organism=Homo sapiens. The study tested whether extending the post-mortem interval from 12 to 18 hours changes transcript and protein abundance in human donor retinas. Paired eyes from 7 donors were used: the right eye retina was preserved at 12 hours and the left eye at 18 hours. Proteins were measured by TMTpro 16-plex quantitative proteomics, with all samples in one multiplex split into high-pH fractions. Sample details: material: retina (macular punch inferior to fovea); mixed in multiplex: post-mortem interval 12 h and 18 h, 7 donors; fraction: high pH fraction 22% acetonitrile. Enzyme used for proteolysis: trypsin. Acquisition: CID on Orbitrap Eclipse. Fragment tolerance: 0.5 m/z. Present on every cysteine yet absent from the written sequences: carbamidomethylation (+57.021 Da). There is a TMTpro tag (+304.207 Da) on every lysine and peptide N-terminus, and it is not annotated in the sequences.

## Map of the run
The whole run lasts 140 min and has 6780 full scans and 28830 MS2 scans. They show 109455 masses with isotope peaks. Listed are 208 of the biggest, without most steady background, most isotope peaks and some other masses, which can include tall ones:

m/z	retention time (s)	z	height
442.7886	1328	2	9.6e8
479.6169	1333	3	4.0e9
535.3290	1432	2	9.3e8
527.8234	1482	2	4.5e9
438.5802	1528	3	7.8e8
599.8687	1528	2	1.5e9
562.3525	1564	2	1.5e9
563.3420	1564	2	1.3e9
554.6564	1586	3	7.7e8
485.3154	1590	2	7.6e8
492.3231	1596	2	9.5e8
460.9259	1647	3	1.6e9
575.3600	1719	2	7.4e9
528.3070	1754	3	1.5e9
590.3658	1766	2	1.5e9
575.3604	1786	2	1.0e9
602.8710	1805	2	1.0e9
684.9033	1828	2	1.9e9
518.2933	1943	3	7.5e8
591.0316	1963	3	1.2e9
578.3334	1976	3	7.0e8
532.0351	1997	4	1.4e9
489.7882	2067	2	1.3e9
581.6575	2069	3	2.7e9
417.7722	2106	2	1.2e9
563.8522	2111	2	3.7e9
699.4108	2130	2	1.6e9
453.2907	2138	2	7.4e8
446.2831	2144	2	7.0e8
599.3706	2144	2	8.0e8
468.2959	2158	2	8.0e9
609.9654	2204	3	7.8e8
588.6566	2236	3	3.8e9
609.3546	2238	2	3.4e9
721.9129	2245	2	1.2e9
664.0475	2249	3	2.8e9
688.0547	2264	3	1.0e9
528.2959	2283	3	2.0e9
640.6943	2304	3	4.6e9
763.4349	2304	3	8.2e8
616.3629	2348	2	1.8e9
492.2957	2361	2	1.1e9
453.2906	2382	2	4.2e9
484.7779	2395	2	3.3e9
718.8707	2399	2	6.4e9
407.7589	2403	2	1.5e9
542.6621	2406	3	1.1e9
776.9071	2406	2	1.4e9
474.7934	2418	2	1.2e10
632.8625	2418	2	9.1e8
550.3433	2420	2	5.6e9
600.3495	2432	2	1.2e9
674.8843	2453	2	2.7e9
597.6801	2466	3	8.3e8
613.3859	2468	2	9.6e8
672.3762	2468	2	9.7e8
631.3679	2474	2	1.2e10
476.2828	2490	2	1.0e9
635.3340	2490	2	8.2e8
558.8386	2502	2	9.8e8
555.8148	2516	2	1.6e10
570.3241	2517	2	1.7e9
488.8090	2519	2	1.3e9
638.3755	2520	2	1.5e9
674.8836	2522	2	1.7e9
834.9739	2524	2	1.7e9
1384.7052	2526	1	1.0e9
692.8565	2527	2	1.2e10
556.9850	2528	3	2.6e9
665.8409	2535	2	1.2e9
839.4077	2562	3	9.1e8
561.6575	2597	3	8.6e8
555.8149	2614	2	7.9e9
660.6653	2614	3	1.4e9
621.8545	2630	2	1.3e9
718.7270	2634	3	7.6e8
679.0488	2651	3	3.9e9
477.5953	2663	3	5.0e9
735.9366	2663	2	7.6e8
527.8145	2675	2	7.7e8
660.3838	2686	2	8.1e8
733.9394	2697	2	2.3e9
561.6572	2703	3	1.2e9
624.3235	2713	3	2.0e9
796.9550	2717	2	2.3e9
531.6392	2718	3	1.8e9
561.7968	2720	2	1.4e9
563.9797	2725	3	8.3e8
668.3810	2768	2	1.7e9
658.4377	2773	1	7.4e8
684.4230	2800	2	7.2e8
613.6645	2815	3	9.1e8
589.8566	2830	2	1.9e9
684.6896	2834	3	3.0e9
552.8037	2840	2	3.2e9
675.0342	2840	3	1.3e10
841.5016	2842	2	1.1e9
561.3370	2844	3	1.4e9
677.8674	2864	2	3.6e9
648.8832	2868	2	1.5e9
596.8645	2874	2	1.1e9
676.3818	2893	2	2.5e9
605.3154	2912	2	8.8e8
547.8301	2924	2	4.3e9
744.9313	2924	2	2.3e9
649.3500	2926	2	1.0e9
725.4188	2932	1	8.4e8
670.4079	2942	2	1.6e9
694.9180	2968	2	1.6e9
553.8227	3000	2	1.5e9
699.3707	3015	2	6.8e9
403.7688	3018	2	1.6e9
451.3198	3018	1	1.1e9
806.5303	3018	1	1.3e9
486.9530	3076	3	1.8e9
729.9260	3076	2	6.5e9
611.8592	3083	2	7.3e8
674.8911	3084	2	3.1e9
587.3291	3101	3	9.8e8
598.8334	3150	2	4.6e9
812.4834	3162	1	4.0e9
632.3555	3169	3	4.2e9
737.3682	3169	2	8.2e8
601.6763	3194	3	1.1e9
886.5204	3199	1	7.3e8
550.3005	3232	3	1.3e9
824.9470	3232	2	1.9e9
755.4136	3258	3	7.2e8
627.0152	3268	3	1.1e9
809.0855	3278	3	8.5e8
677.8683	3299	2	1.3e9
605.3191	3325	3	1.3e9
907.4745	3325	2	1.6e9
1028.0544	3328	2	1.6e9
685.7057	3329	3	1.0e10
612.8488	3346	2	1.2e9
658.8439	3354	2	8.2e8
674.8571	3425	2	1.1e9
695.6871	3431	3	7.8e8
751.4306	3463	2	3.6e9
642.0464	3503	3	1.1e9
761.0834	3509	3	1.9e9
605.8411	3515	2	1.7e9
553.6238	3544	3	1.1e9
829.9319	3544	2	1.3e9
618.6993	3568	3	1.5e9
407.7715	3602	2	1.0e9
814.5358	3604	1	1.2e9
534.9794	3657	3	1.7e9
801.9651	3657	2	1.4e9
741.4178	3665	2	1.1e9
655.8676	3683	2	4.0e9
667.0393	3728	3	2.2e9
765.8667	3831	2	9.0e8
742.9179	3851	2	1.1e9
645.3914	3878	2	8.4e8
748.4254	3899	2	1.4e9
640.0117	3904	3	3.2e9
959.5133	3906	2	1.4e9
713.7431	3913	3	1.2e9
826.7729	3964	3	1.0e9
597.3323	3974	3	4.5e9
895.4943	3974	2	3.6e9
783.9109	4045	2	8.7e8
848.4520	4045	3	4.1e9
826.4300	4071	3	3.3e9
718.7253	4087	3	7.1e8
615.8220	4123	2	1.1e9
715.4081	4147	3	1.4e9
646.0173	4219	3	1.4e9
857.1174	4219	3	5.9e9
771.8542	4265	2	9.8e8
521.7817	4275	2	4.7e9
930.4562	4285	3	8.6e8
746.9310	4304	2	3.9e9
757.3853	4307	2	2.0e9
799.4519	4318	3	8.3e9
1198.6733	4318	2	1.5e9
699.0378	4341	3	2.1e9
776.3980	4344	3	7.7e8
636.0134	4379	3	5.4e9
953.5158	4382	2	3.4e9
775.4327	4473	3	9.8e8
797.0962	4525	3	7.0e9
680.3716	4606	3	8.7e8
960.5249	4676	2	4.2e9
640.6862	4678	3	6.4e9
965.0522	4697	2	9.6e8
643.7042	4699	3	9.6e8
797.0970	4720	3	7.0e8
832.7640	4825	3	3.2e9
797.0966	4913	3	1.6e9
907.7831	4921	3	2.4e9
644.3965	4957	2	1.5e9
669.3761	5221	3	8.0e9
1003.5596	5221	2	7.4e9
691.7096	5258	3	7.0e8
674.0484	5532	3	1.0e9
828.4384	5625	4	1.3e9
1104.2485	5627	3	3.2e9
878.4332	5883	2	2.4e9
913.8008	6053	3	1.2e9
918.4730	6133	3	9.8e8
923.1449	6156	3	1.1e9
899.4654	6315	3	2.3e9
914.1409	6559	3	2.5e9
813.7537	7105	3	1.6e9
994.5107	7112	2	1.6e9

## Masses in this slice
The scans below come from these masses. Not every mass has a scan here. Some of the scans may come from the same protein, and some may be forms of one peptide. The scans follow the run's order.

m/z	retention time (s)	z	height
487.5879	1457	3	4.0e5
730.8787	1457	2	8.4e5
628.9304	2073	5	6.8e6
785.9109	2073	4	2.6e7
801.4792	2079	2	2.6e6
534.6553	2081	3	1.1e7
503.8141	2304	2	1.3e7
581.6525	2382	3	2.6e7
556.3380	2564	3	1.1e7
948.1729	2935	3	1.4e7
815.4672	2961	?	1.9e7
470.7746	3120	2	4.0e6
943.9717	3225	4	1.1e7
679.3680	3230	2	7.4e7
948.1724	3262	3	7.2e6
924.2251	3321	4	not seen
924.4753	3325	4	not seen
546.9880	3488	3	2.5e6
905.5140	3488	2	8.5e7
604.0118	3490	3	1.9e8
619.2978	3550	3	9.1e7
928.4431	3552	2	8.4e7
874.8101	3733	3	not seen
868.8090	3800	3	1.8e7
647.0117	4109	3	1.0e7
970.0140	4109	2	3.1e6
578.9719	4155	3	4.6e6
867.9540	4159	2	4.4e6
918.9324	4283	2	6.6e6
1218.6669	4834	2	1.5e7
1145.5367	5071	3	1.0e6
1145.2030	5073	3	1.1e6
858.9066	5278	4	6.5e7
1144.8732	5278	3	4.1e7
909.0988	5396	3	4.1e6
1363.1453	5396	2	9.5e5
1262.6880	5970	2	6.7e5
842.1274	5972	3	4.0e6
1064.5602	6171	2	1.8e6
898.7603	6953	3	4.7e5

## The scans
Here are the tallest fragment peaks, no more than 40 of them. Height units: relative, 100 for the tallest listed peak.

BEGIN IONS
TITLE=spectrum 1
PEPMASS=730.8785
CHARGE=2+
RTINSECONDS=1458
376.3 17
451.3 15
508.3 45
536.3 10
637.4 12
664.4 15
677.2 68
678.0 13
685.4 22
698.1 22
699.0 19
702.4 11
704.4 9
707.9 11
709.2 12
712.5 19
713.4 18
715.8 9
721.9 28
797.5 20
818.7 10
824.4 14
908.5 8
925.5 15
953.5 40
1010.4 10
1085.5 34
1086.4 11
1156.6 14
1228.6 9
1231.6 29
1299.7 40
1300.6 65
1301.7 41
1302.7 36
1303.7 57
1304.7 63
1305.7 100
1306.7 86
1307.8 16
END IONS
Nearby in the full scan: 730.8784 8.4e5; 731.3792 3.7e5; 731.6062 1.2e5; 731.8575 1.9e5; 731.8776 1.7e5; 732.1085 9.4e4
Possible sequences:
#1 ACQCEGK 0.99
Protein: Lysophospholipase D GDPD1 (GDPD1, Q8N9F7)
Peak identities: 376.3 [b1], 451.3 [y1], 508.3 [a2 or y2], 536.3 [b2], 637.4 [y3], 664.4 [b3], 721.9 [precursor-H2O++], 797.5 [y4], 824.4 [b4], 908.5 [y5-NH3], 925.5 [y5], 953.5 [b5], 1010.4 [b6], 1085.5 [y6], 1086.4 [y6 M+1]

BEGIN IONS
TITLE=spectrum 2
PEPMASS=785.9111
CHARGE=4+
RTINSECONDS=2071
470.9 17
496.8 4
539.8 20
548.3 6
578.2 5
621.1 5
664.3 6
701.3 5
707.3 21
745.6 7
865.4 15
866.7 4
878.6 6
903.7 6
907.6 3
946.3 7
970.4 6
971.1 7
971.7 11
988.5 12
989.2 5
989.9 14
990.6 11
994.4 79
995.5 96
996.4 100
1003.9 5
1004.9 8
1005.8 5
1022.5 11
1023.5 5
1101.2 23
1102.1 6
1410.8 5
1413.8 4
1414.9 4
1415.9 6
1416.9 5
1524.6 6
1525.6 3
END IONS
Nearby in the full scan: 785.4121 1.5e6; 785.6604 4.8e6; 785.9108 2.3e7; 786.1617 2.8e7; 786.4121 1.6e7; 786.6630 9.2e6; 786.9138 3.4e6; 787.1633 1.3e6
Possible sequences:
#1 QDTEEDEEEDEKDKGK 0.99
Protein: Nuclear migration protein nudC (NUDC, Q9Y266)
Peak identities: 470.9 [y3++], 548.3 [b2], 664.3 [y9+++], 707.3 [y10+++], 745.6 [y11+++], 865.4 [y14+++], 903.7 [y15+++], 907.6 [b5], 994.4 [a6], 995.5 [y9++], 1022.5 [b6], 1023.5 [b6 M+1], 1101.2 [b13++], 1524.6 [b10], 1525.6 [b10 M+1]

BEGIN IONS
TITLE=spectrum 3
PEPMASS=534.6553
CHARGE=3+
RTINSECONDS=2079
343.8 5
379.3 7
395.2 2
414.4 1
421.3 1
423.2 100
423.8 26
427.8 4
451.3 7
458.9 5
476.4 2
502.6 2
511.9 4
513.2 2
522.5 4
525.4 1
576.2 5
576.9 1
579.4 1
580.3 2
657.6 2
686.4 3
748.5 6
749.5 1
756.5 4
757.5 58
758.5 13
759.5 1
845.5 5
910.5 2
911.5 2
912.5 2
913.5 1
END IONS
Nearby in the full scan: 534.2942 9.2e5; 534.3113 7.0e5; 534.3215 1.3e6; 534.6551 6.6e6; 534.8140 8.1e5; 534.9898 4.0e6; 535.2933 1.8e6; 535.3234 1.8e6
Possible sequences:
#1 AAPAAAPPAEK 0.99
Protein: Histone H1.2 (H1-2, P16403)
Peak identities: 343.8 [b5++], 379.3 [b6++], 423.2 [y5++], 427.8 [b7++], 451.3 [y1], 458.9 [y6++], 511.9 [b9++], 580.3 [y2], 686.4 [b5], 748.5 [y4], 749.5 [y4 M+1], 757.5 [b6], 758.5 [b6 M+1], 845.5 [y5]

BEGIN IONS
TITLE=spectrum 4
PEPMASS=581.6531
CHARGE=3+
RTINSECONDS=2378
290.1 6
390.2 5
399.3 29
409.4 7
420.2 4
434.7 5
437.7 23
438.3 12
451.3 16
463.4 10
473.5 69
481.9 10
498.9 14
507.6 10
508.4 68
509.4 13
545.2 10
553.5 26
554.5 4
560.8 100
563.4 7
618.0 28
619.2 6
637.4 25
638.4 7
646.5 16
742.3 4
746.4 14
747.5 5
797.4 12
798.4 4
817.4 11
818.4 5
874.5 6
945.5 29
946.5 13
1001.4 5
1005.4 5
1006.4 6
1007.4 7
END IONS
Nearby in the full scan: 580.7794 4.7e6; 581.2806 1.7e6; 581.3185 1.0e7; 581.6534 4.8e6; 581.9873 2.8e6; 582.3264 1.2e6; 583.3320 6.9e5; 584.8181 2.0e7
Possible sequences:
#1 VDVQAGACEGK picked at isotope +1 0.99
Protein: Complement C4-A (C4A, P0C0L4) (or a close relative)
Peak identities: 399.3 [y4++], 409.4 [b5++], 434.7 [y5++], 437.7 [b6++], 451.3 [y1], 463.4 [y6++], 473.5 [b7++], 498.9 [y7++], 508.4 [y2], 509.4 [y2 M+1], 553.5 [b8++], 618.0 [b9++], 637.4 [y3], 638.4 [y3 M+1], 646.5 [b10++], 746.4 [b4], 747.5 [b4 M+1], 797.4 [y4], 798.4 [y4 M+1], 817.4 [b5], 818.4 [b5 M+1], 874.5 [b6], 945.5 [b7], 946.5 [b7 M+1]

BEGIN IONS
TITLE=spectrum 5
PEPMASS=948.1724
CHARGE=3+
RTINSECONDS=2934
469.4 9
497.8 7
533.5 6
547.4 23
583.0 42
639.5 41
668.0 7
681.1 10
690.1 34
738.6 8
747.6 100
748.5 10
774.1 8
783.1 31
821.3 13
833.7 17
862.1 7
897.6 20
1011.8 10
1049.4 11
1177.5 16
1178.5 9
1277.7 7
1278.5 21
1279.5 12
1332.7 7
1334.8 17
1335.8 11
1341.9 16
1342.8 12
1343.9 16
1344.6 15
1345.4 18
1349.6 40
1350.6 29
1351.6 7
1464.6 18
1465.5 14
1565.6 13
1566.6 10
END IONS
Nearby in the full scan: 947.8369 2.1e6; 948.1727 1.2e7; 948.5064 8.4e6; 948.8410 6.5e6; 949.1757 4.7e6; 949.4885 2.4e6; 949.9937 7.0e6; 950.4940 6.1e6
Possible sequences:
#1 KAEGVALTN[Deamidated]ATGAVESTSQAGDR 0.98
Protein: Protein kinase C and casein kinase substrate in neurons protein 1 (PACSIN1, Q9BY11)
Peak identities: 469.4 [b3++], 497.8 [b4++], 547.4 [b5++], 583.0 [b6++], 639.5 [b7++ or y13++], 690.1 [b8++], 747.6 [b9++], 783.1 [b10++ or y16++], 821.3 [y8], 833.7 [b11++], 862.1 [b12++], 897.6 [b13++], 1011.8 [b15++], 1049.4 [y10], 1177.5 [y12], 1178.5 [y12 M+1], 1277.7 [b7], 1278.5 [y13], 1279.5 [y13 M+1], 1332.7 [y14-NH3], 1334.8 [b22++], 1349.6 [y14], 1350.6 [y14 M+1], 1464.6 [y15], 1465.5 [y15 M+1], 1565.6 [y16], 1566.6 [y16 M+1]

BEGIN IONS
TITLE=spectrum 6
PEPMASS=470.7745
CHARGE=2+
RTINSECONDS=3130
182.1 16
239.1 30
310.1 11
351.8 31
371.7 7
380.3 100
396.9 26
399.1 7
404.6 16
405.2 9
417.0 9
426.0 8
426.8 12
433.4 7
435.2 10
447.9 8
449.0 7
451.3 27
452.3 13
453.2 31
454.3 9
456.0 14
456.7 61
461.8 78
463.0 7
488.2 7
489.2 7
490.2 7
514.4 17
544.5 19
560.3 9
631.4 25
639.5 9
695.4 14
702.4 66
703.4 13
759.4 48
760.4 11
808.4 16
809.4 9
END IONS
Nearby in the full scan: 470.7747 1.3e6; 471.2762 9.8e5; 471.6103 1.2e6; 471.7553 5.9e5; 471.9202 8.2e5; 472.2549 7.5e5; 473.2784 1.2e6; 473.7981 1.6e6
Possible sequences:
#1 ALAAAGY 0.98
Protein: Histone H1.2 (H1-2, P16403) (or a close relative)
Peak identities: 182.1 [y1], 239.1 [y2], 310.1 [y3], 452.3 [y5], 461.8 [precursor-H2O++], 560.3 [b3], 631.4 [b4], 702.4 [b5], 703.4 [b5 M+1], 759.4 [b6], 760.4 [b6 M+1]

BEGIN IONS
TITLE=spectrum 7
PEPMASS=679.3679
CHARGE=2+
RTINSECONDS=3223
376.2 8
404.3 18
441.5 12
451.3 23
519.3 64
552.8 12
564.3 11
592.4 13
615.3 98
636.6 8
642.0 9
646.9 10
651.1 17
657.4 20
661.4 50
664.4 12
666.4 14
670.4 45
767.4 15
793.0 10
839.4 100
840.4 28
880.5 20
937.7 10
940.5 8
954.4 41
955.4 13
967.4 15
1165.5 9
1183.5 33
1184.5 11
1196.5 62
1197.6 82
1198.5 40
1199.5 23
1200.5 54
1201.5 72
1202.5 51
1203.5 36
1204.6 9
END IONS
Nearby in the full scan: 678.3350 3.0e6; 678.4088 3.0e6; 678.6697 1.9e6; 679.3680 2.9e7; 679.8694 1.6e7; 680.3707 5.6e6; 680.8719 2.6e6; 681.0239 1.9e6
Possible sequences:
#1 VDFTLSSER 0.99
Protein: Complement C4-A (C4A, P0C0L4) (or a close relative)
Peak identities: 376.2 [a1], 404.3 [b1], 519.3 [b2], 666.4 [b3], 670.4 [precursor-H2O++], 767.4 [b4], 839.4 [y7], 840.4 [y7 M+1], 880.5 [b5], 954.4 [y8], 955.4 [y8 M+1], 967.4 [b6], 1165.5 [b8-H2O], 1183.5 [b8], 1184.5 [b8 M+1]

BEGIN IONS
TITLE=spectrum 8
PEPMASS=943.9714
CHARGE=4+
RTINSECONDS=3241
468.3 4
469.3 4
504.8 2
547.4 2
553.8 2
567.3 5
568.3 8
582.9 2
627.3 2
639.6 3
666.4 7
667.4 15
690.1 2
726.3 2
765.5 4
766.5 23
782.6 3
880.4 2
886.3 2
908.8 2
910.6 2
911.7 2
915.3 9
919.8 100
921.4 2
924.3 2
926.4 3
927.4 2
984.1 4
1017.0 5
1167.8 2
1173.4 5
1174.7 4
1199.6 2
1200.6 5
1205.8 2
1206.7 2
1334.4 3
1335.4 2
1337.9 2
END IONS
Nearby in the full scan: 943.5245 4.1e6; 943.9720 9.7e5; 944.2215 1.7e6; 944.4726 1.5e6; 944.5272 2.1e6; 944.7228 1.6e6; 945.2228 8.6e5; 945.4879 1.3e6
Compared with scan 5, the neutral mass is about 930.36 Da heavier. Recurring here: that scan's b3++, b6++ and b22++.
Possible sequences:
#1 KAEGVALTNATGAVESTSQAGDRGS[Phospho]VSSYDR 0.65
Protein: Protein kinase C and casein kinase substrate in neurons protein 1 (PACSIN1, Q9BY11), if the peptide is right
Peak identities: 469.3 [b3++], 582.9 [b6++], 766.5 [y23-H3PO4+++], 919.8 [precursor-H3PO4++++], 984.1 [b25-H3PO4+++], 1334.4 [b22++]

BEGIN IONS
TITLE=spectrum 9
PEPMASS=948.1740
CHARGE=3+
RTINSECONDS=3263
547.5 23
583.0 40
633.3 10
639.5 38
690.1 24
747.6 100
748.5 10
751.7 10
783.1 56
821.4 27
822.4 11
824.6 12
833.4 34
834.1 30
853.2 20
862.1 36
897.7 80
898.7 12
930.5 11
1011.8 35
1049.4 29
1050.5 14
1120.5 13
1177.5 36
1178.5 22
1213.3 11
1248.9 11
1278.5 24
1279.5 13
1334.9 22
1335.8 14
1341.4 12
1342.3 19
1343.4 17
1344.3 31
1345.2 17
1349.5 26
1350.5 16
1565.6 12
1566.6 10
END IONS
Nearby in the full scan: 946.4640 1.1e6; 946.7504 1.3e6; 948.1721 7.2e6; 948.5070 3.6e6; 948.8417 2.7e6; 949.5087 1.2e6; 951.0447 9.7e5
The same precursor as scan 5, but 5 min later. The peaks in common include that scan's b15++, b22++, y8, y10, y12, y13, y14 and y16.
Possible sequences:
#1 KAEGVALTN[Deamidated]ATGAVESTSQAGDR 0.95
Protein: Protein kinase C and casein kinase substrate in neurons protein 1 (PACSIN1, Q9BY11)
Peak identities: 547.5 [b5++], 583.0 [b6++], 633.3 [y6], 639.5 [b7++ or y13++], 690.1 [b8++], 747.6 [b9++], 783.1 [b10++ or y16++], 821.4 [y8], 822.4 [y8 M+1], 824.6 [b11-H2O++], 833.4 [b11++], 853.2 [b12-H2O++], 862.1 [b12++], 897.7 [b13++], 1011.8 [b15++], 1049.4 [y10], 1050.5 [y10 M+1], 1120.5 [y11], 1177.5 [y12], 1178.5 [y12 M+1], 1213.3 [b19++], 1248.9 [b20++], 1278.5 [y13], 1279.5 [y13 M+1], 1334.9 [b22++], 1349.5 [y14], 1350.5 [y14 M+1], 1565.6 [y16], 1566.6 [y16 M+1]

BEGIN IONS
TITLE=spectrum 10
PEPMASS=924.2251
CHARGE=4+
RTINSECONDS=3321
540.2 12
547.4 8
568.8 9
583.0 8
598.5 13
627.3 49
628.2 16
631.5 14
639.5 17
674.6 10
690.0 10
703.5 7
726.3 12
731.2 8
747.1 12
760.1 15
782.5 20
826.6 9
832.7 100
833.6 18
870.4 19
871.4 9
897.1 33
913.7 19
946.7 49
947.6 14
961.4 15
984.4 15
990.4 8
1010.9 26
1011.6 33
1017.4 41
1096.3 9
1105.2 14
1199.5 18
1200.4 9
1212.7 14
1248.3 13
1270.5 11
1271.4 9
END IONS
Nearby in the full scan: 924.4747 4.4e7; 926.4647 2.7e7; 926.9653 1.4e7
Compared with scan 9, this peptide measures about 851.37 Da heavier. Recurring here: that scan's b5++, b6++, b8++ and b9++.
Possible sequences:
#1 KAEGVALTNATGAVESTSQAGDR[Deamidated]GSVSSYDR 0.90
Protein: Protein kinase C and casein kinase substrate in neurons protein 1 (PACSIN1, Q9BY11)
Peak identities: 540.2 [y4], 547.4 [b5++], 583.0 [b6++], 627.3 [y5], 628.2 [y5 M+1], 639.5 [b7++], 690.0 [b8++], 726.3 [y6], 747.1 [b9++], 782.5 [b10++], 870.4 [y8], 871.4 [y8 M+1], 897.1 [b13++], 946.7 [b14++], 961.4 [b24+++], 990.4 [b25+++], 1096.3 [b17-H2O++], 1105.2 [b17++], 1199.5 [y11], 1200.4 [y11 M+1], 1212.7 [b19++], 1248.3 [b20++], 1270.5 [y12], 1271.4 [y12 M+1]

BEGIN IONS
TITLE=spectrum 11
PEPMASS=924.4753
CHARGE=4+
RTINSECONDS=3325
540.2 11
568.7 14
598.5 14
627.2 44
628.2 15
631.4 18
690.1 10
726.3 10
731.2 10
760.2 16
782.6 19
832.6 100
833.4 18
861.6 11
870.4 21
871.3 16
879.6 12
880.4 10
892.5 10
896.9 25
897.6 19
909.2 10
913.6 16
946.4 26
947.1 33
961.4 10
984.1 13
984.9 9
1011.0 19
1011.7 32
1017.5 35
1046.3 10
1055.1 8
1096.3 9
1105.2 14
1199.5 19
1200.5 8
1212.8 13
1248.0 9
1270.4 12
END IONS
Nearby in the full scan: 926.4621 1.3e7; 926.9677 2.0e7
Against scan 10, this peptide measures about 1.00 Da heavier. The peaks in common include scan 10's b13++, b14++, y4, y5, y6, y8, y11 and y12.
Possible sequences:
#1 KAEGVALTN[Deamidated]ATGAVESTSQAGDR[Deamidated]GSVSSYDR 0.60
#2 KAEGVALTN[Deamidated]ATGAVESTSQAGDRGSVSSYDR picked at isotope +1 0.20
#3 KAEGVALTNATGAVESTSQ[Deamidated]AGDR[Deamidated]GSVSSYDR 0.10
Protein: Protein kinase C and casein kinase substrate in neurons protein 1 (PACSIN1, Q9BY11)
Peak identities, taking the likeliest candidate: 540.2 [y4], 627.2 [y5], 628.2 [y5 M+1], 690.1 [b8++], 726.3 [y6], 870.4 [y8], 897.6 [b13++], 947.1 [b14++], 1011.7 [b15++], 1055.1 [b16++], 1199.5 [y11], 1200.5 [y11 M+1], 1270.4 [y12]

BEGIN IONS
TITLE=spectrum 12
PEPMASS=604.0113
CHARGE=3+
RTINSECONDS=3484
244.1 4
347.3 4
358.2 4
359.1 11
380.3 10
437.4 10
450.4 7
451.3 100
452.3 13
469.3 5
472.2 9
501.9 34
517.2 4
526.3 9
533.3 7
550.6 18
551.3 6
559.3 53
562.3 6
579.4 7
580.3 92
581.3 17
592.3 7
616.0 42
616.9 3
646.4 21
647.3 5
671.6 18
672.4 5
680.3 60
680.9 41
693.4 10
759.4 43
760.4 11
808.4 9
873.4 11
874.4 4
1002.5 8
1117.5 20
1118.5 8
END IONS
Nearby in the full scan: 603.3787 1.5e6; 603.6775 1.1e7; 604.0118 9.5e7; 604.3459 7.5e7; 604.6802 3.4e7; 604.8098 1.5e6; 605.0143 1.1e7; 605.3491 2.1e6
Possible sequences:
#1 NNLLNEDLEK 0.99
Protein: Protein kinase C and casein kinase substrate in neurons protein 1 (PACSIN1, Q9BY11)
Peak identities: 347.3 [y3++], 380.3 [b4++], 437.4 [b5++], 451.3 [y1], 452.3 [y1 M+1], 469.3 [y5++], 501.9 [b6++], 517.2 [y6-H2O++], 526.3 [y6++], 533.3 [b2], 559.3 [b7++], 562.3 [y2-H2O], 580.3 [y2], 581.3 [y2 M+1], 616.0 [b8++], 646.4 [b3], 647.3 [b3 M+1], 671.6 [b9-H2O++], 680.3 [b9++], 693.4 [y3], 759.4 [b4], 760.4 [b4 M+1], 808.4 [y4], 873.4 [b5], 874.4 [b5 M+1], 1002.5 [b6], 1117.5 [b7], 1118.5 [b7 M+1]

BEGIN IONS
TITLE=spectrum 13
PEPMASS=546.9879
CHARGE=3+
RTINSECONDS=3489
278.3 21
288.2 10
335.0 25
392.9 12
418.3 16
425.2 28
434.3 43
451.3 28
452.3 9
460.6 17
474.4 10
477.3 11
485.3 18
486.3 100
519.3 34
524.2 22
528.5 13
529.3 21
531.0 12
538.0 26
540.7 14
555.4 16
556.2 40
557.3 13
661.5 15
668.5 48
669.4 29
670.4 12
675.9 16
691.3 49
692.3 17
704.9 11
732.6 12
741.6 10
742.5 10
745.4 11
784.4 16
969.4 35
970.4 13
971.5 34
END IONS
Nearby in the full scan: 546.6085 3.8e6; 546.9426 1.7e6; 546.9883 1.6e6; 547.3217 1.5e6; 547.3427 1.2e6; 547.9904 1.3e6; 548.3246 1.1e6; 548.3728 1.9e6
Possible sequences:
#1 ADSLYN[Deamidated]IRLLR 0.50
Protein: Calmodulin-regulated spectrin-associated protein 1 (CAMSAP1, Q5T5Y3), if the peptide is right
Peak identities: 288.2 [y2], 485.3 [b6++], 691.3 [b4], 692.3 [b4 M+1], 969.4 [b6], 970.4 [b6 M+1]

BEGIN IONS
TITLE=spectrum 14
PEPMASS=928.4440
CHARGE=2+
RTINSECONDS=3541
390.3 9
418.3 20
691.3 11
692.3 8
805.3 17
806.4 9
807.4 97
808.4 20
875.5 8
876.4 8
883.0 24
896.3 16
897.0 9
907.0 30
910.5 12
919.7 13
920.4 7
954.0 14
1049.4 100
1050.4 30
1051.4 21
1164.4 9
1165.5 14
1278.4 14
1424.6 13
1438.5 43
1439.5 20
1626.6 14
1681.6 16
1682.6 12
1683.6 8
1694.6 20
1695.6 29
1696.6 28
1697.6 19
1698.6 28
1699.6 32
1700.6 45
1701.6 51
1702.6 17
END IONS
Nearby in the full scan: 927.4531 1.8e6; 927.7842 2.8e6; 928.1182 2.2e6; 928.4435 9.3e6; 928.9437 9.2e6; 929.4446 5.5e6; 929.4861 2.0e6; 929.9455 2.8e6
Possible sequences:
#1 LCNDLMNCVQER 0.99
Protein: Protein kinase C and casein kinase substrate in neurons protein 1 (PACSIN1, Q9BY11)
Peak identities: 390.3 [a1], 418.3 [b1], 691.3 [y5], 692.3 [b3], 805.3 [y6], 806.4 [y6 M+1], 807.4 [b4], 808.4 [b4 M+1], 920.4 [b5], 1049.4 [y8], 1050.4 [y8 M+1], 1164.4 [y9], 1165.5 [b7], 1278.4 [y10], 1424.6 [b9], 1438.5 [y11], 1439.5 [y11 M+1], 1681.6 [b11], 1682.6 [b11 M+1]

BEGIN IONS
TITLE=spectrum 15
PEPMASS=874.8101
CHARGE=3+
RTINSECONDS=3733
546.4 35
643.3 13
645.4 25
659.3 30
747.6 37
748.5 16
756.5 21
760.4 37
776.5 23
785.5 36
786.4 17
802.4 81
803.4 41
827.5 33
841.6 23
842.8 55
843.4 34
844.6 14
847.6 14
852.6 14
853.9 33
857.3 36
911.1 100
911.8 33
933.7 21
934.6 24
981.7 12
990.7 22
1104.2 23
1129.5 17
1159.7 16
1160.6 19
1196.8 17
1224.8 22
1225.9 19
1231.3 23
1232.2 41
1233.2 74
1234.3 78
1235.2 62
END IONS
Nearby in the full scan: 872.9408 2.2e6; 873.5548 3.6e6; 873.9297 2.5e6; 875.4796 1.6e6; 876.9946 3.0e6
Possible sequences:
#1 PQLLAPETALRPNDGAEELQR 0.99
Protein: Sterile alpha motif domain-containing protein 11 (SAMD11, Q96NU1)
Peak identities: 643.3 [b3], 756.5 [b4], 776.5 [y14-H2O++], 785.5 [y14++], 802.4 [y7], 803.4 [y7 M+1], 827.5 [b5], 853.9 [b13++], 911.1 [b14++], 981.7 [y18-H2O++], 990.7 [y18++], 1104.2 [b18++], 1160.6 [b19++], 1224.8 [b20++]

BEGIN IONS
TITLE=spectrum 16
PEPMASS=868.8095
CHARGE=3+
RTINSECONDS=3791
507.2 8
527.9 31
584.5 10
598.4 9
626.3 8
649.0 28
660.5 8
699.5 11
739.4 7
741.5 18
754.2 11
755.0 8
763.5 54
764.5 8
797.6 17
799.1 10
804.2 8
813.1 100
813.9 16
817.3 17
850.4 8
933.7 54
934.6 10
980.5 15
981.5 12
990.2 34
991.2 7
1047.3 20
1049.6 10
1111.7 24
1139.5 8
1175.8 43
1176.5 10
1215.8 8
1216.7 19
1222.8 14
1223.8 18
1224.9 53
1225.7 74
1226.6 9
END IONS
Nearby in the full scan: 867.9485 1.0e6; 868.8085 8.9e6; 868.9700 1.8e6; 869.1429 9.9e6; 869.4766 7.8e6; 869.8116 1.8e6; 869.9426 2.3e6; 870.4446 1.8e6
Possible sequences:
#1 SDKDLETQVIQLNEQVH 0.99
Protein: Microtubule-associated protein RP/EB family member 2 (MAPRE2, Q15555)
Peak identities: 507.2 [b2], 527.9 [b4++], 584.5 [b5++], 626.3 [y5], 649.0 [b6++], 699.5 [b7++], 739.4 [y6], 763.5 [b8++], 804.2 [b9-H2O++], 813.1 [b9++], 850.4 [y7-NH3], 933.7 [b11++], 980.5 [y8], 981.5 [y8 M+1], 990.2 [b12++], 1047.3 [b13++], 1049.6 [y15++], 1111.7 [b14++], 1175.8 [b15++], 1224.9 [b16++]

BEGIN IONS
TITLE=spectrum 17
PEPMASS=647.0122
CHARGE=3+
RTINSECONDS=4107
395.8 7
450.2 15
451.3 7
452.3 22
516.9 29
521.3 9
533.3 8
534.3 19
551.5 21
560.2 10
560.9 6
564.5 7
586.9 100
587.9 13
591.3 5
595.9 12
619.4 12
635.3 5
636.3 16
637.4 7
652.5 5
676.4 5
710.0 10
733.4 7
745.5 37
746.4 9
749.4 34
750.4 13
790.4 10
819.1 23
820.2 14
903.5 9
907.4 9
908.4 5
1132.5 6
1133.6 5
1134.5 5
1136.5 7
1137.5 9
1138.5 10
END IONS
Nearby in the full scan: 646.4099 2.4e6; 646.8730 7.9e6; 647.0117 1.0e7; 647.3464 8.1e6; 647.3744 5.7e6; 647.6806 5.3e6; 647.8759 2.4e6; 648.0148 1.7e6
Possible sequences:
#1 QTQAGLESAIDAFQR 0.99
Protein: Rhophilin-2 (RHPN2, Q8IUC4)
Peak identities: 450.2 [y3], 452.3 [b6++], 516.9 [b7++], 521.3 [y4], 534.3 [b2], 551.5 [b8-H2O++], 560.2 [b8++], 586.9 [b9-H2O++], 595.9 [b9++], 636.3 [y5], 637.4 [y5 M+1], 652.5 [b10++], 710.0 [b11++], 733.4 [b4], 745.5 [b12++], 749.4 [y6], 750.4 [y6 M+1], 790.4 [b5], 819.1 [b13++], 903.5 [b6], 907.4 [y8], 908.4 [y8 M+1], 1132.5 [y10-NH3], 1133.6 [y10-NH3 M+1]

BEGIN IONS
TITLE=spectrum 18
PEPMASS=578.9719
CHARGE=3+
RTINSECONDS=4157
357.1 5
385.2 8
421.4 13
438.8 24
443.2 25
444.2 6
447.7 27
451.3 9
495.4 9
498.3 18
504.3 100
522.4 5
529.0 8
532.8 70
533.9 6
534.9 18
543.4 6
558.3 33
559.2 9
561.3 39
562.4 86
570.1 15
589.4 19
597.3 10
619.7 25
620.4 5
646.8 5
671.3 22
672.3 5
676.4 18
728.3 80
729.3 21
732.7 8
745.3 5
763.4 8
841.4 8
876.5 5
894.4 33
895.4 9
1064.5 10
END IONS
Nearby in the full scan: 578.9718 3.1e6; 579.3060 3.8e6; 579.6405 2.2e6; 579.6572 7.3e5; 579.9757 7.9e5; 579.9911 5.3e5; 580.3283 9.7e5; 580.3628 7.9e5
Possible sequences:
#1 ELESMIGIDPGNR 0.99
Protein: D-glutamate cyclase, mitochondrial (DGLUCY, Q7Z3D6)
Peak identities: 421.4 [y8++], 443.2 [y4], 444.2 [y4 M+1], 447.7 [b5++], 495.4 [b6-H2O++], 504.3 [b6++], 532.8 [b7++], 558.3 [y5], 559.2 [y5 M+1], 589.4 [b8++], 646.8 [b9++], 671.3 [y6], 672.3 [y6 M+1], 676.4 [b3], 728.3 [y7], 729.3 [y7 M+1], 745.3 [b4-H2O], 763.4 [b4], 841.4 [y8], 876.5 [b5-H2O], 894.4 [b5], 895.4 [b5 M+1], 1064.5 [b7]

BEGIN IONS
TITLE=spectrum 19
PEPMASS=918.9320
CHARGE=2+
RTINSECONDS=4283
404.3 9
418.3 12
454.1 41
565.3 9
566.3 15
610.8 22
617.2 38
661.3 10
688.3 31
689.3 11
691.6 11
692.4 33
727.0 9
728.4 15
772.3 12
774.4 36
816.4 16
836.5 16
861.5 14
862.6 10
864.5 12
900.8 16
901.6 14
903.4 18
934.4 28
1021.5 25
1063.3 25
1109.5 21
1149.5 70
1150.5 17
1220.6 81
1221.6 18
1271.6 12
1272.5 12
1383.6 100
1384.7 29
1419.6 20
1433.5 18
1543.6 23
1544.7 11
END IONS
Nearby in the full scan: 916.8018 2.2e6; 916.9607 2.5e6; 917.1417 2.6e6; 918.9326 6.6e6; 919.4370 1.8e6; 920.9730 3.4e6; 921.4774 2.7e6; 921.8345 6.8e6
Possible sequences:
#1 VEQLCSGAAYCQF 0.99
Protein: Microtubule-associated protein RP/EB family member 2 (MAPRE2, Q15555)
Peak identities: 404.3 [b1], 454.1 [y3], 617.2 [y4], 661.3 [b3], 688.3 [y5], 689.3 [y5 M+1], 774.4 [b4], 816.4 [y7], 903.4 [y8], 934.4 [b5], 1021.5 [b6], 1063.3 [y9], 1149.5 [b8], 1150.5 [b8 M+1], 1220.6 [b9], 1221.6 [b9 M+1], 1383.6 [b10], 1384.7 [b10 M+1], 1433.5 [y12], 1543.6 [b11], 1544.7 [b11 M+1]

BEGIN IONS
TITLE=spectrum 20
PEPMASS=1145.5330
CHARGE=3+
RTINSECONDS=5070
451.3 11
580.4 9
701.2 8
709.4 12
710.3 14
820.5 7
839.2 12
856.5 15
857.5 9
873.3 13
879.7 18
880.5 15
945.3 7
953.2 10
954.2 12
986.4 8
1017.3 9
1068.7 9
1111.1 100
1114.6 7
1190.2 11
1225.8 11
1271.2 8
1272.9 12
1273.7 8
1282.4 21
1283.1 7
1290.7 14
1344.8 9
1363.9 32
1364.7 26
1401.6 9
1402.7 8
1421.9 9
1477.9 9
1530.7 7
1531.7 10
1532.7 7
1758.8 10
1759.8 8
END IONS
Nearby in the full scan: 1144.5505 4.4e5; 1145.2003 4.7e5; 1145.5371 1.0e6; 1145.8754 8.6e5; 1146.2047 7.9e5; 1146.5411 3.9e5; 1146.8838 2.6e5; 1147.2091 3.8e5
Possible sequences:
#1 TTPQYMEN[Deamidated]MEQVFEQCQQFEEK picked at isotope +1 0.40
#2 TTPQ[Deamidated]YMEN[Deamidated]MEQVFEQCQQFEEK 0.20
#3 TTPQYMEN[Deamidated]MEQ[Deamidated]VFEQCQQFEEK 0.10
Protein: Protein kinase C and casein kinase substrate in neurons protein 1 (PACSIN1, Q9BY11), if the peptide is right
Peak identities, taking the likeliest candidate: 451.3 [y1], 580.4 [y2], 709.4 [y3], 839.2 [y10++], 856.5 [y4], 857.5 [y4 M+1], 879.7 [b12++ or y11-H2O++], 953.2 [b13++], 1017.3 [y13++], 1225.8 [b17++], 1401.6 [b9], 1402.7 [b9 M+1], 1530.7 [b10]

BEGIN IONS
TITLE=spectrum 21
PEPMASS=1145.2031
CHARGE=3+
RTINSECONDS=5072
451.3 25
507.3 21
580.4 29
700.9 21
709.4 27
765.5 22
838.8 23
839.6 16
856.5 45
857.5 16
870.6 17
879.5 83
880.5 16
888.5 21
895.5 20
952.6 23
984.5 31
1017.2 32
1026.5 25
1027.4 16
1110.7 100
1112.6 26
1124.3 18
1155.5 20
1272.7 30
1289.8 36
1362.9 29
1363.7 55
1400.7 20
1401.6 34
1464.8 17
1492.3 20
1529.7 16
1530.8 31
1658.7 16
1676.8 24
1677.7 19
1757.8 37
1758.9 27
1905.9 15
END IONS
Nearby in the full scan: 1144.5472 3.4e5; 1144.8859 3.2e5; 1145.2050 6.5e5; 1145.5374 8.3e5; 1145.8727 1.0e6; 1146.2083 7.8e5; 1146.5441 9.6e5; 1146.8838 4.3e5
Possible sequences:
#1 TTPQYMEN[Deamidated]MEQVFEQCQQFEEK 0.98
Protein: Protein kinase C and casein kinase substrate in neurons protein 1 (PACSIN1, Q9BY11)
Peak identities: 451.3 [y1], 507.3 [b2], 580.4 [y2], 700.9 [y8++], 709.4 [y3], 765.5 [y9++], 838.8 [y10++], 856.5 [y4], 857.5 [y4 M+1], 870.6 [b12-H2O++], 879.5 [b12++], 888.5 [y11++], 895.5 [b5], 952.6 [y12++], 984.5 [y5], 1017.2 [y13++], 1026.5 [b6], 1027.4 [b6 M+1], 1112.6 [y6], 1155.5 [b7], 1272.7 [y7], 1289.8 [b18++], 1362.9 [b19++], 1400.7 [y8], 1401.6 [b9], 1492.3 [b21++], 1529.7 [y9], 1530.8 [b10], 1658.7 [b11], 1676.8 [y10], 1677.7 [y10 M+1], 1757.8 [b12], 1758.9 [b12 M+1]

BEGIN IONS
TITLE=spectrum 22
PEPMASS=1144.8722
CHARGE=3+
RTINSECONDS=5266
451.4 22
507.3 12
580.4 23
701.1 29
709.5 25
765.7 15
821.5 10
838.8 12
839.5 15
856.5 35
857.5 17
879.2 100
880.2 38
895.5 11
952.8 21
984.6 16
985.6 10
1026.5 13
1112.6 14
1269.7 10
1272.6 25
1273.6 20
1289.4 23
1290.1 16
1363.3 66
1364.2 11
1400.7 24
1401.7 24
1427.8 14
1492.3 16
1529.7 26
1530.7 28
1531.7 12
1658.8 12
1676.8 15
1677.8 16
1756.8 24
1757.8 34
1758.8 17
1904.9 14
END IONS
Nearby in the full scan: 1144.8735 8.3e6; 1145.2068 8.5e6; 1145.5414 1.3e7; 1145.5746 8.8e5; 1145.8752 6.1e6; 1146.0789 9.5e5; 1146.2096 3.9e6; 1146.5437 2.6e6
Relative to scan 21, the neutral mass is about 0.99 Da lighter. Shared peaks include scan 21's y1, y2, y3, y4, y5, y6, y7 and y10.
Possible sequences:
#1 TTPQYMENMEQVFEQCQQFEEK 0.99
Protein: Protein kinase C and casein kinase substrate in neurons protein 1 (PACSIN1, Q9BY11)
Peak identities: 451.4 [y1], 507.3 [b2], 580.4 [y2], 701.1 [y8++ or b9++], 709.5 [y3], 765.7 [y9++ or b10++], 856.5 [y4], 857.5 [y4 M+1], 879.2 [b12++], 895.5 [b5], 952.8 [y12++ or b13++], 984.6 [y5], 985.6 [y5 M+1], 1026.5 [b6], 1112.6 [y6], 1269.7 [b8 or y17++], 1272.6 [y7], 1273.6 [y7 M+1], 1289.4 [b18++], 1400.7 [y8 or b9], 1529.7 [y9 or b10], 1658.8 [y10-H2O], 1676.8 [y10], 1677.8 [y10 M+1], 1756.8 [b12]

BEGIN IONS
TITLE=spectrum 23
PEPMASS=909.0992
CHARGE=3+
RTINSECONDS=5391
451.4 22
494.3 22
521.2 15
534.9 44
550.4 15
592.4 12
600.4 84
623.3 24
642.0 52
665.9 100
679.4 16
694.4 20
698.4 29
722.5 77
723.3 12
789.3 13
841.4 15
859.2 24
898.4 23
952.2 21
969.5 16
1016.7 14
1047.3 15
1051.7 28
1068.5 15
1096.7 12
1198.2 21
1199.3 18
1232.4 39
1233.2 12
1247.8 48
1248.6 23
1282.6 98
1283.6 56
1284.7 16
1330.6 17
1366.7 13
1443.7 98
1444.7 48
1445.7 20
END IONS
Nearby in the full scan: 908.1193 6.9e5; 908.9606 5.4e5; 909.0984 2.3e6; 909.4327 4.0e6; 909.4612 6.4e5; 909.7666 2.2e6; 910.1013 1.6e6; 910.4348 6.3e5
Possible sequences:
#1 DTASPYEMMLPSEAGFAEYVGR 0.99
Protein: Thiosulfate sulfurtransferase (TST, Q16762)
Peak identities: 494.3 [y4], 521.2 [b2], 534.9 [b7++], 592.4 [b3], 600.4 [b8++], 623.3 [y5], 642.0 [y12++], 665.9 [b9++], 679.4 [b4], 694.4 [y6], 698.4 [y13++], 722.5 [b10++], 841.4 [y7], 898.4 [y8], 969.5 [y9], 1016.7 [b16++], 1068.5 [b7], 1198.2 [b19++], 1247.8 [b20++], 1282.6 [y12], 1283.6 [y12 M+1], 1330.6 [b9], 1443.7 [b10], 1444.7 [b10 M+1]

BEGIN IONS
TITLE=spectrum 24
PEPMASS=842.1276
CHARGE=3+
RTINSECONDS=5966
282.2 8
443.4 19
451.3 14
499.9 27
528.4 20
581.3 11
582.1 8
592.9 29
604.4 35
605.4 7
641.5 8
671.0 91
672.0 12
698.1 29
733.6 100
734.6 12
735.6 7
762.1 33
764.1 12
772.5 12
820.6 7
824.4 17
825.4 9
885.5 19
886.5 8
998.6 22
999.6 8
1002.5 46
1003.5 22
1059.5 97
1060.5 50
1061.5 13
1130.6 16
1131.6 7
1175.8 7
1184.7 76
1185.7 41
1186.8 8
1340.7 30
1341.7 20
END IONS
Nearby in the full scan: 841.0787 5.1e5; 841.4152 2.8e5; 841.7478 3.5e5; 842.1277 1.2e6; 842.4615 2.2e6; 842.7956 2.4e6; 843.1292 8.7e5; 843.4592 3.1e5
Possible sequences:
#1 EAVPALLGEPLAGPELDEMLR 0.90
Protein: Calcium-binding protein 4 (CABP4, P57796)
Peak identities: 443.4 [b6++], 499.9 [b7++], 528.4 [b8++], 592.9 [b9++], 604.4 [b3], 605.4 [b3 M+1], 641.5 [b10++], 671.0 [y12++], 698.1 [b11++], 733.6 [b12++], 762.1 [b13++], 764.1 [y14++], 772.5 [b5], 820.6 [y15++], 885.5 [b6], 886.5 [b6 M+1], 998.6 [b7], 999.6 [b7 M+1], 1002.5 [y8], 1003.5 [y8 M+1], 1059.5 [y9], 1060.5 [y9 M+1], 1130.6 [y10], 1131.6 [y10 M+1], 1175.8 [b20++], 1184.7 [b9], 1185.7 [b9 M+1], 1340.7 [y12], 1341.7 [y12 M+1]

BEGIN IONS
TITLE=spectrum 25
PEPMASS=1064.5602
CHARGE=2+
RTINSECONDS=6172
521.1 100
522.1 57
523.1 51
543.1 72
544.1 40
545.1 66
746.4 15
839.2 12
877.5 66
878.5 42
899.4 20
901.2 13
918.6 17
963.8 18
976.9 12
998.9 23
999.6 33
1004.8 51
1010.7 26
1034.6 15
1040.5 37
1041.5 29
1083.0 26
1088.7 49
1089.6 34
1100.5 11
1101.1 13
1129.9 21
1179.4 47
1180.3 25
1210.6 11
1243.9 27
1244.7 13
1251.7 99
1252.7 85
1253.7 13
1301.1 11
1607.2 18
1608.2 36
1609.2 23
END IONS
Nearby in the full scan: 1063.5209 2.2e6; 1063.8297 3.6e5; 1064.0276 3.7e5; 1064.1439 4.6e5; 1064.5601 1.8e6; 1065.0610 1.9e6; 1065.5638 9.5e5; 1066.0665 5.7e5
Possible sequences:
#1 LDSGQLGLYPAN[Deamidated]YVEAI 0.55
Protein: Protein kinase C and casein kinase substrate in neurons protein 1 (PACSIN1, Q9BY11), if the peptide is right
Peak identities: 877.5 [y8], 878.5 [y8 M+1], 918.6 [b6], 1040.5 [y9], 1041.5 [y9 M+1], 1088.7 [b8], 1089.6 [b8 M+1], 1210.6 [y11], 1251.7 [b9], 1252.7 [b9 M+1]

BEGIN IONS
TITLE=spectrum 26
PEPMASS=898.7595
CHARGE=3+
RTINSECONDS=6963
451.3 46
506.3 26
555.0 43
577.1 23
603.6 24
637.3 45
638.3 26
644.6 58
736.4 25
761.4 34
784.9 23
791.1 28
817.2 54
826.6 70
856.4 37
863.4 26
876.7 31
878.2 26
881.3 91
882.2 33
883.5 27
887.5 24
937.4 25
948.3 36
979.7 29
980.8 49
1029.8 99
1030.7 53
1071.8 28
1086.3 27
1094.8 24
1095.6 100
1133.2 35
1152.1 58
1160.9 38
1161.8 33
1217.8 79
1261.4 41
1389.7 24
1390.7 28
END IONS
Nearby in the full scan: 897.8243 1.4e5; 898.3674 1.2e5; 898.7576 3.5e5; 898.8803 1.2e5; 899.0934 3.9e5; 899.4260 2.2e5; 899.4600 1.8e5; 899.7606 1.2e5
Possible sequences:
#1 EVDLN[Deamidated]GDGTVDFDEFVMMLSR 0.80
Protein: Calcium-binding protein 4 (CABP4, P57796), if the peptide is right
Peak identities: 506.3 [y4], 637.3 [y5], 644.6 [b10-H2O++], 736.4 [y6], 761.4 [b4], 876.7 [b5], 881.3 [y15++], 883.5 [y7], 1029.8 [b16++], 1086.3 [b17-H2O++], 1094.8 [b17++], 1160.9 [b18++], 1389.7 [y11]

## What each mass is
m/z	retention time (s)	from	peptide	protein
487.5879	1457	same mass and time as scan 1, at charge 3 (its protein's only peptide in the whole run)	ACQCEGK	GDPD1 (rests on one peptide)
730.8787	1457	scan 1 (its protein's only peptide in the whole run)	ACQCEGK	GDPD1 (rests on one peptide)
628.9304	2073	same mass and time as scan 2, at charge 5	QDTEEDEEEDEKDKGK	NUDC
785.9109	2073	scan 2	QDTEEDEEEDEKDKGK	NUDC
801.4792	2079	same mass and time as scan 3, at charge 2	AAPAAAPPAEK	H1-2
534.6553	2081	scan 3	AAPAAAPPAEK	H1-2
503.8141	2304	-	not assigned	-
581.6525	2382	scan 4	VDVQAGACEGK picked at isotope +1	C4A (or a close relative)
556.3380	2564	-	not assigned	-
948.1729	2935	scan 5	KAEGVALTN[Deamidated]ATGAVESTSQAGDR	PACSIN1
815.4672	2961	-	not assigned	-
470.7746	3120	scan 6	ALAAAGY	H1-2 (or a close relative)
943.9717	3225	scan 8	KAEGVALTNATGAVESTSQAGDRGS[Phospho]VSSYDR (uncertain)	PACSIN1, if the peptide is right
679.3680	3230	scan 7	VDFTLSSER	C4A (or a close relative)
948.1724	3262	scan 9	KAEGVALTN[Deamidated]ATGAVESTSQAGDR	PACSIN1
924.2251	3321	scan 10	KAEGVALTNATGAVESTSQAGDR[Deamidated]GSVSSYDR	PACSIN1
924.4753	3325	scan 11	KAEGVALTN[Deamidated]ATGAVESTSQAGDR[Deamidated]GSVSSYDR (modification uncertain)	PACSIN1
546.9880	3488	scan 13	ADSLYN[Deamidated]IRLLR (only a guess)	CAMSAP1, if the peptide is right
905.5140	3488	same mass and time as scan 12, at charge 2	NNLLNEDLEK	PACSIN1
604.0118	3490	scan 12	NNLLNEDLEK	PACSIN1
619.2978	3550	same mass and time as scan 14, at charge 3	LCNDLMNCVQER	PACSIN1
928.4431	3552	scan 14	LCNDLMNCVQER	PACSIN1
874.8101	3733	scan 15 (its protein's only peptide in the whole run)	PQLLAPETALRPNDGAEELQR	SAMD11 (rests on one peptide)
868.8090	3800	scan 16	SDKDLETQVIQLNEQVH	MAPRE2
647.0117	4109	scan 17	QTQAGLESAIDAFQR	RHPN2
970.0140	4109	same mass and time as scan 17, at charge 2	QTQAGLESAIDAFQR	RHPN2
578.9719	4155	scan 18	ELESMIGIDPGNR	DGLUCY
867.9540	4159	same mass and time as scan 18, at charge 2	ELESMIGIDPGNR	DGLUCY
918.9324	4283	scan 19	VEQLCSGAAYCQF	MAPRE2
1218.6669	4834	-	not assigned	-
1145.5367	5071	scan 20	TTPQYMEN[Deamidated]MEQVFEQCQQFEEK picked at isotope +1 (only a guess)	PACSIN1, if the peptide is right
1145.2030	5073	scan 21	TTPQYMEN[Deamidated]MEQVFEQCQQFEEK	PACSIN1
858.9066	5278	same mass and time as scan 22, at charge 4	TTPQYMENMEQVFEQCQQFEEK	PACSIN1
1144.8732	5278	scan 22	TTPQYMENMEQVFEQCQQFEEK	PACSIN1
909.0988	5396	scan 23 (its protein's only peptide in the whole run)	DTASPYEMMLPSEAGFAEYVGR	TST (rests on one peptide)
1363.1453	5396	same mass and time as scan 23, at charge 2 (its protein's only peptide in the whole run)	DTASPYEMMLPSEAGFAEYVGR	TST (rests on one peptide)
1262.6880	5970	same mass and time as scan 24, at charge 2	EAVPALLGEPLAGPELDEMLR	CABP4
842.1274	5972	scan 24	EAVPALLGEPLAGPELDEMLR	CABP4
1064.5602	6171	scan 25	LDSGQLGLYPAN[Deamidated]YVEAI (uncertain)	PACSIN1, if the peptide is right
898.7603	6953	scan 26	EVDLN[Deamidated]GDGTVDFDEFVMMLSR (uncertain)	CABP4, if the peptide is right

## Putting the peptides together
- Scans 3 and 6: 2 peptides of Histone H1.2 (H1-2, P16403). These scans cover residues 7-17 and 65-71 of its 213 residues. 1 of the peptides could also come from a close relative.
- Scans 4 and 7: 2 peptides of Complement C4-A (C4A, P0C0L4). These scans cover residues 72-80 and 560-570 of its 1744 residues. Each could also come from a close relative.
- Scans 5, 9, 10, 11, 12, 14, 21 and 22: 5 peptides of Protein kinase C and casein kinase substrate in neurons protein 1 (PACSIN1, Q9BY11). These scans cover residues 38-49, 103-112, 219-240 and 322-352 of its 444 residues. Scans 8, 20 and 25 may belong here too.
- Scans 16 and 19: 2 peptides of Microtubule-associated protein RP/EB family member 2 (MAPRE2, Q15555). These scans cover residues 78-90 and 236-252 of its 327 residues.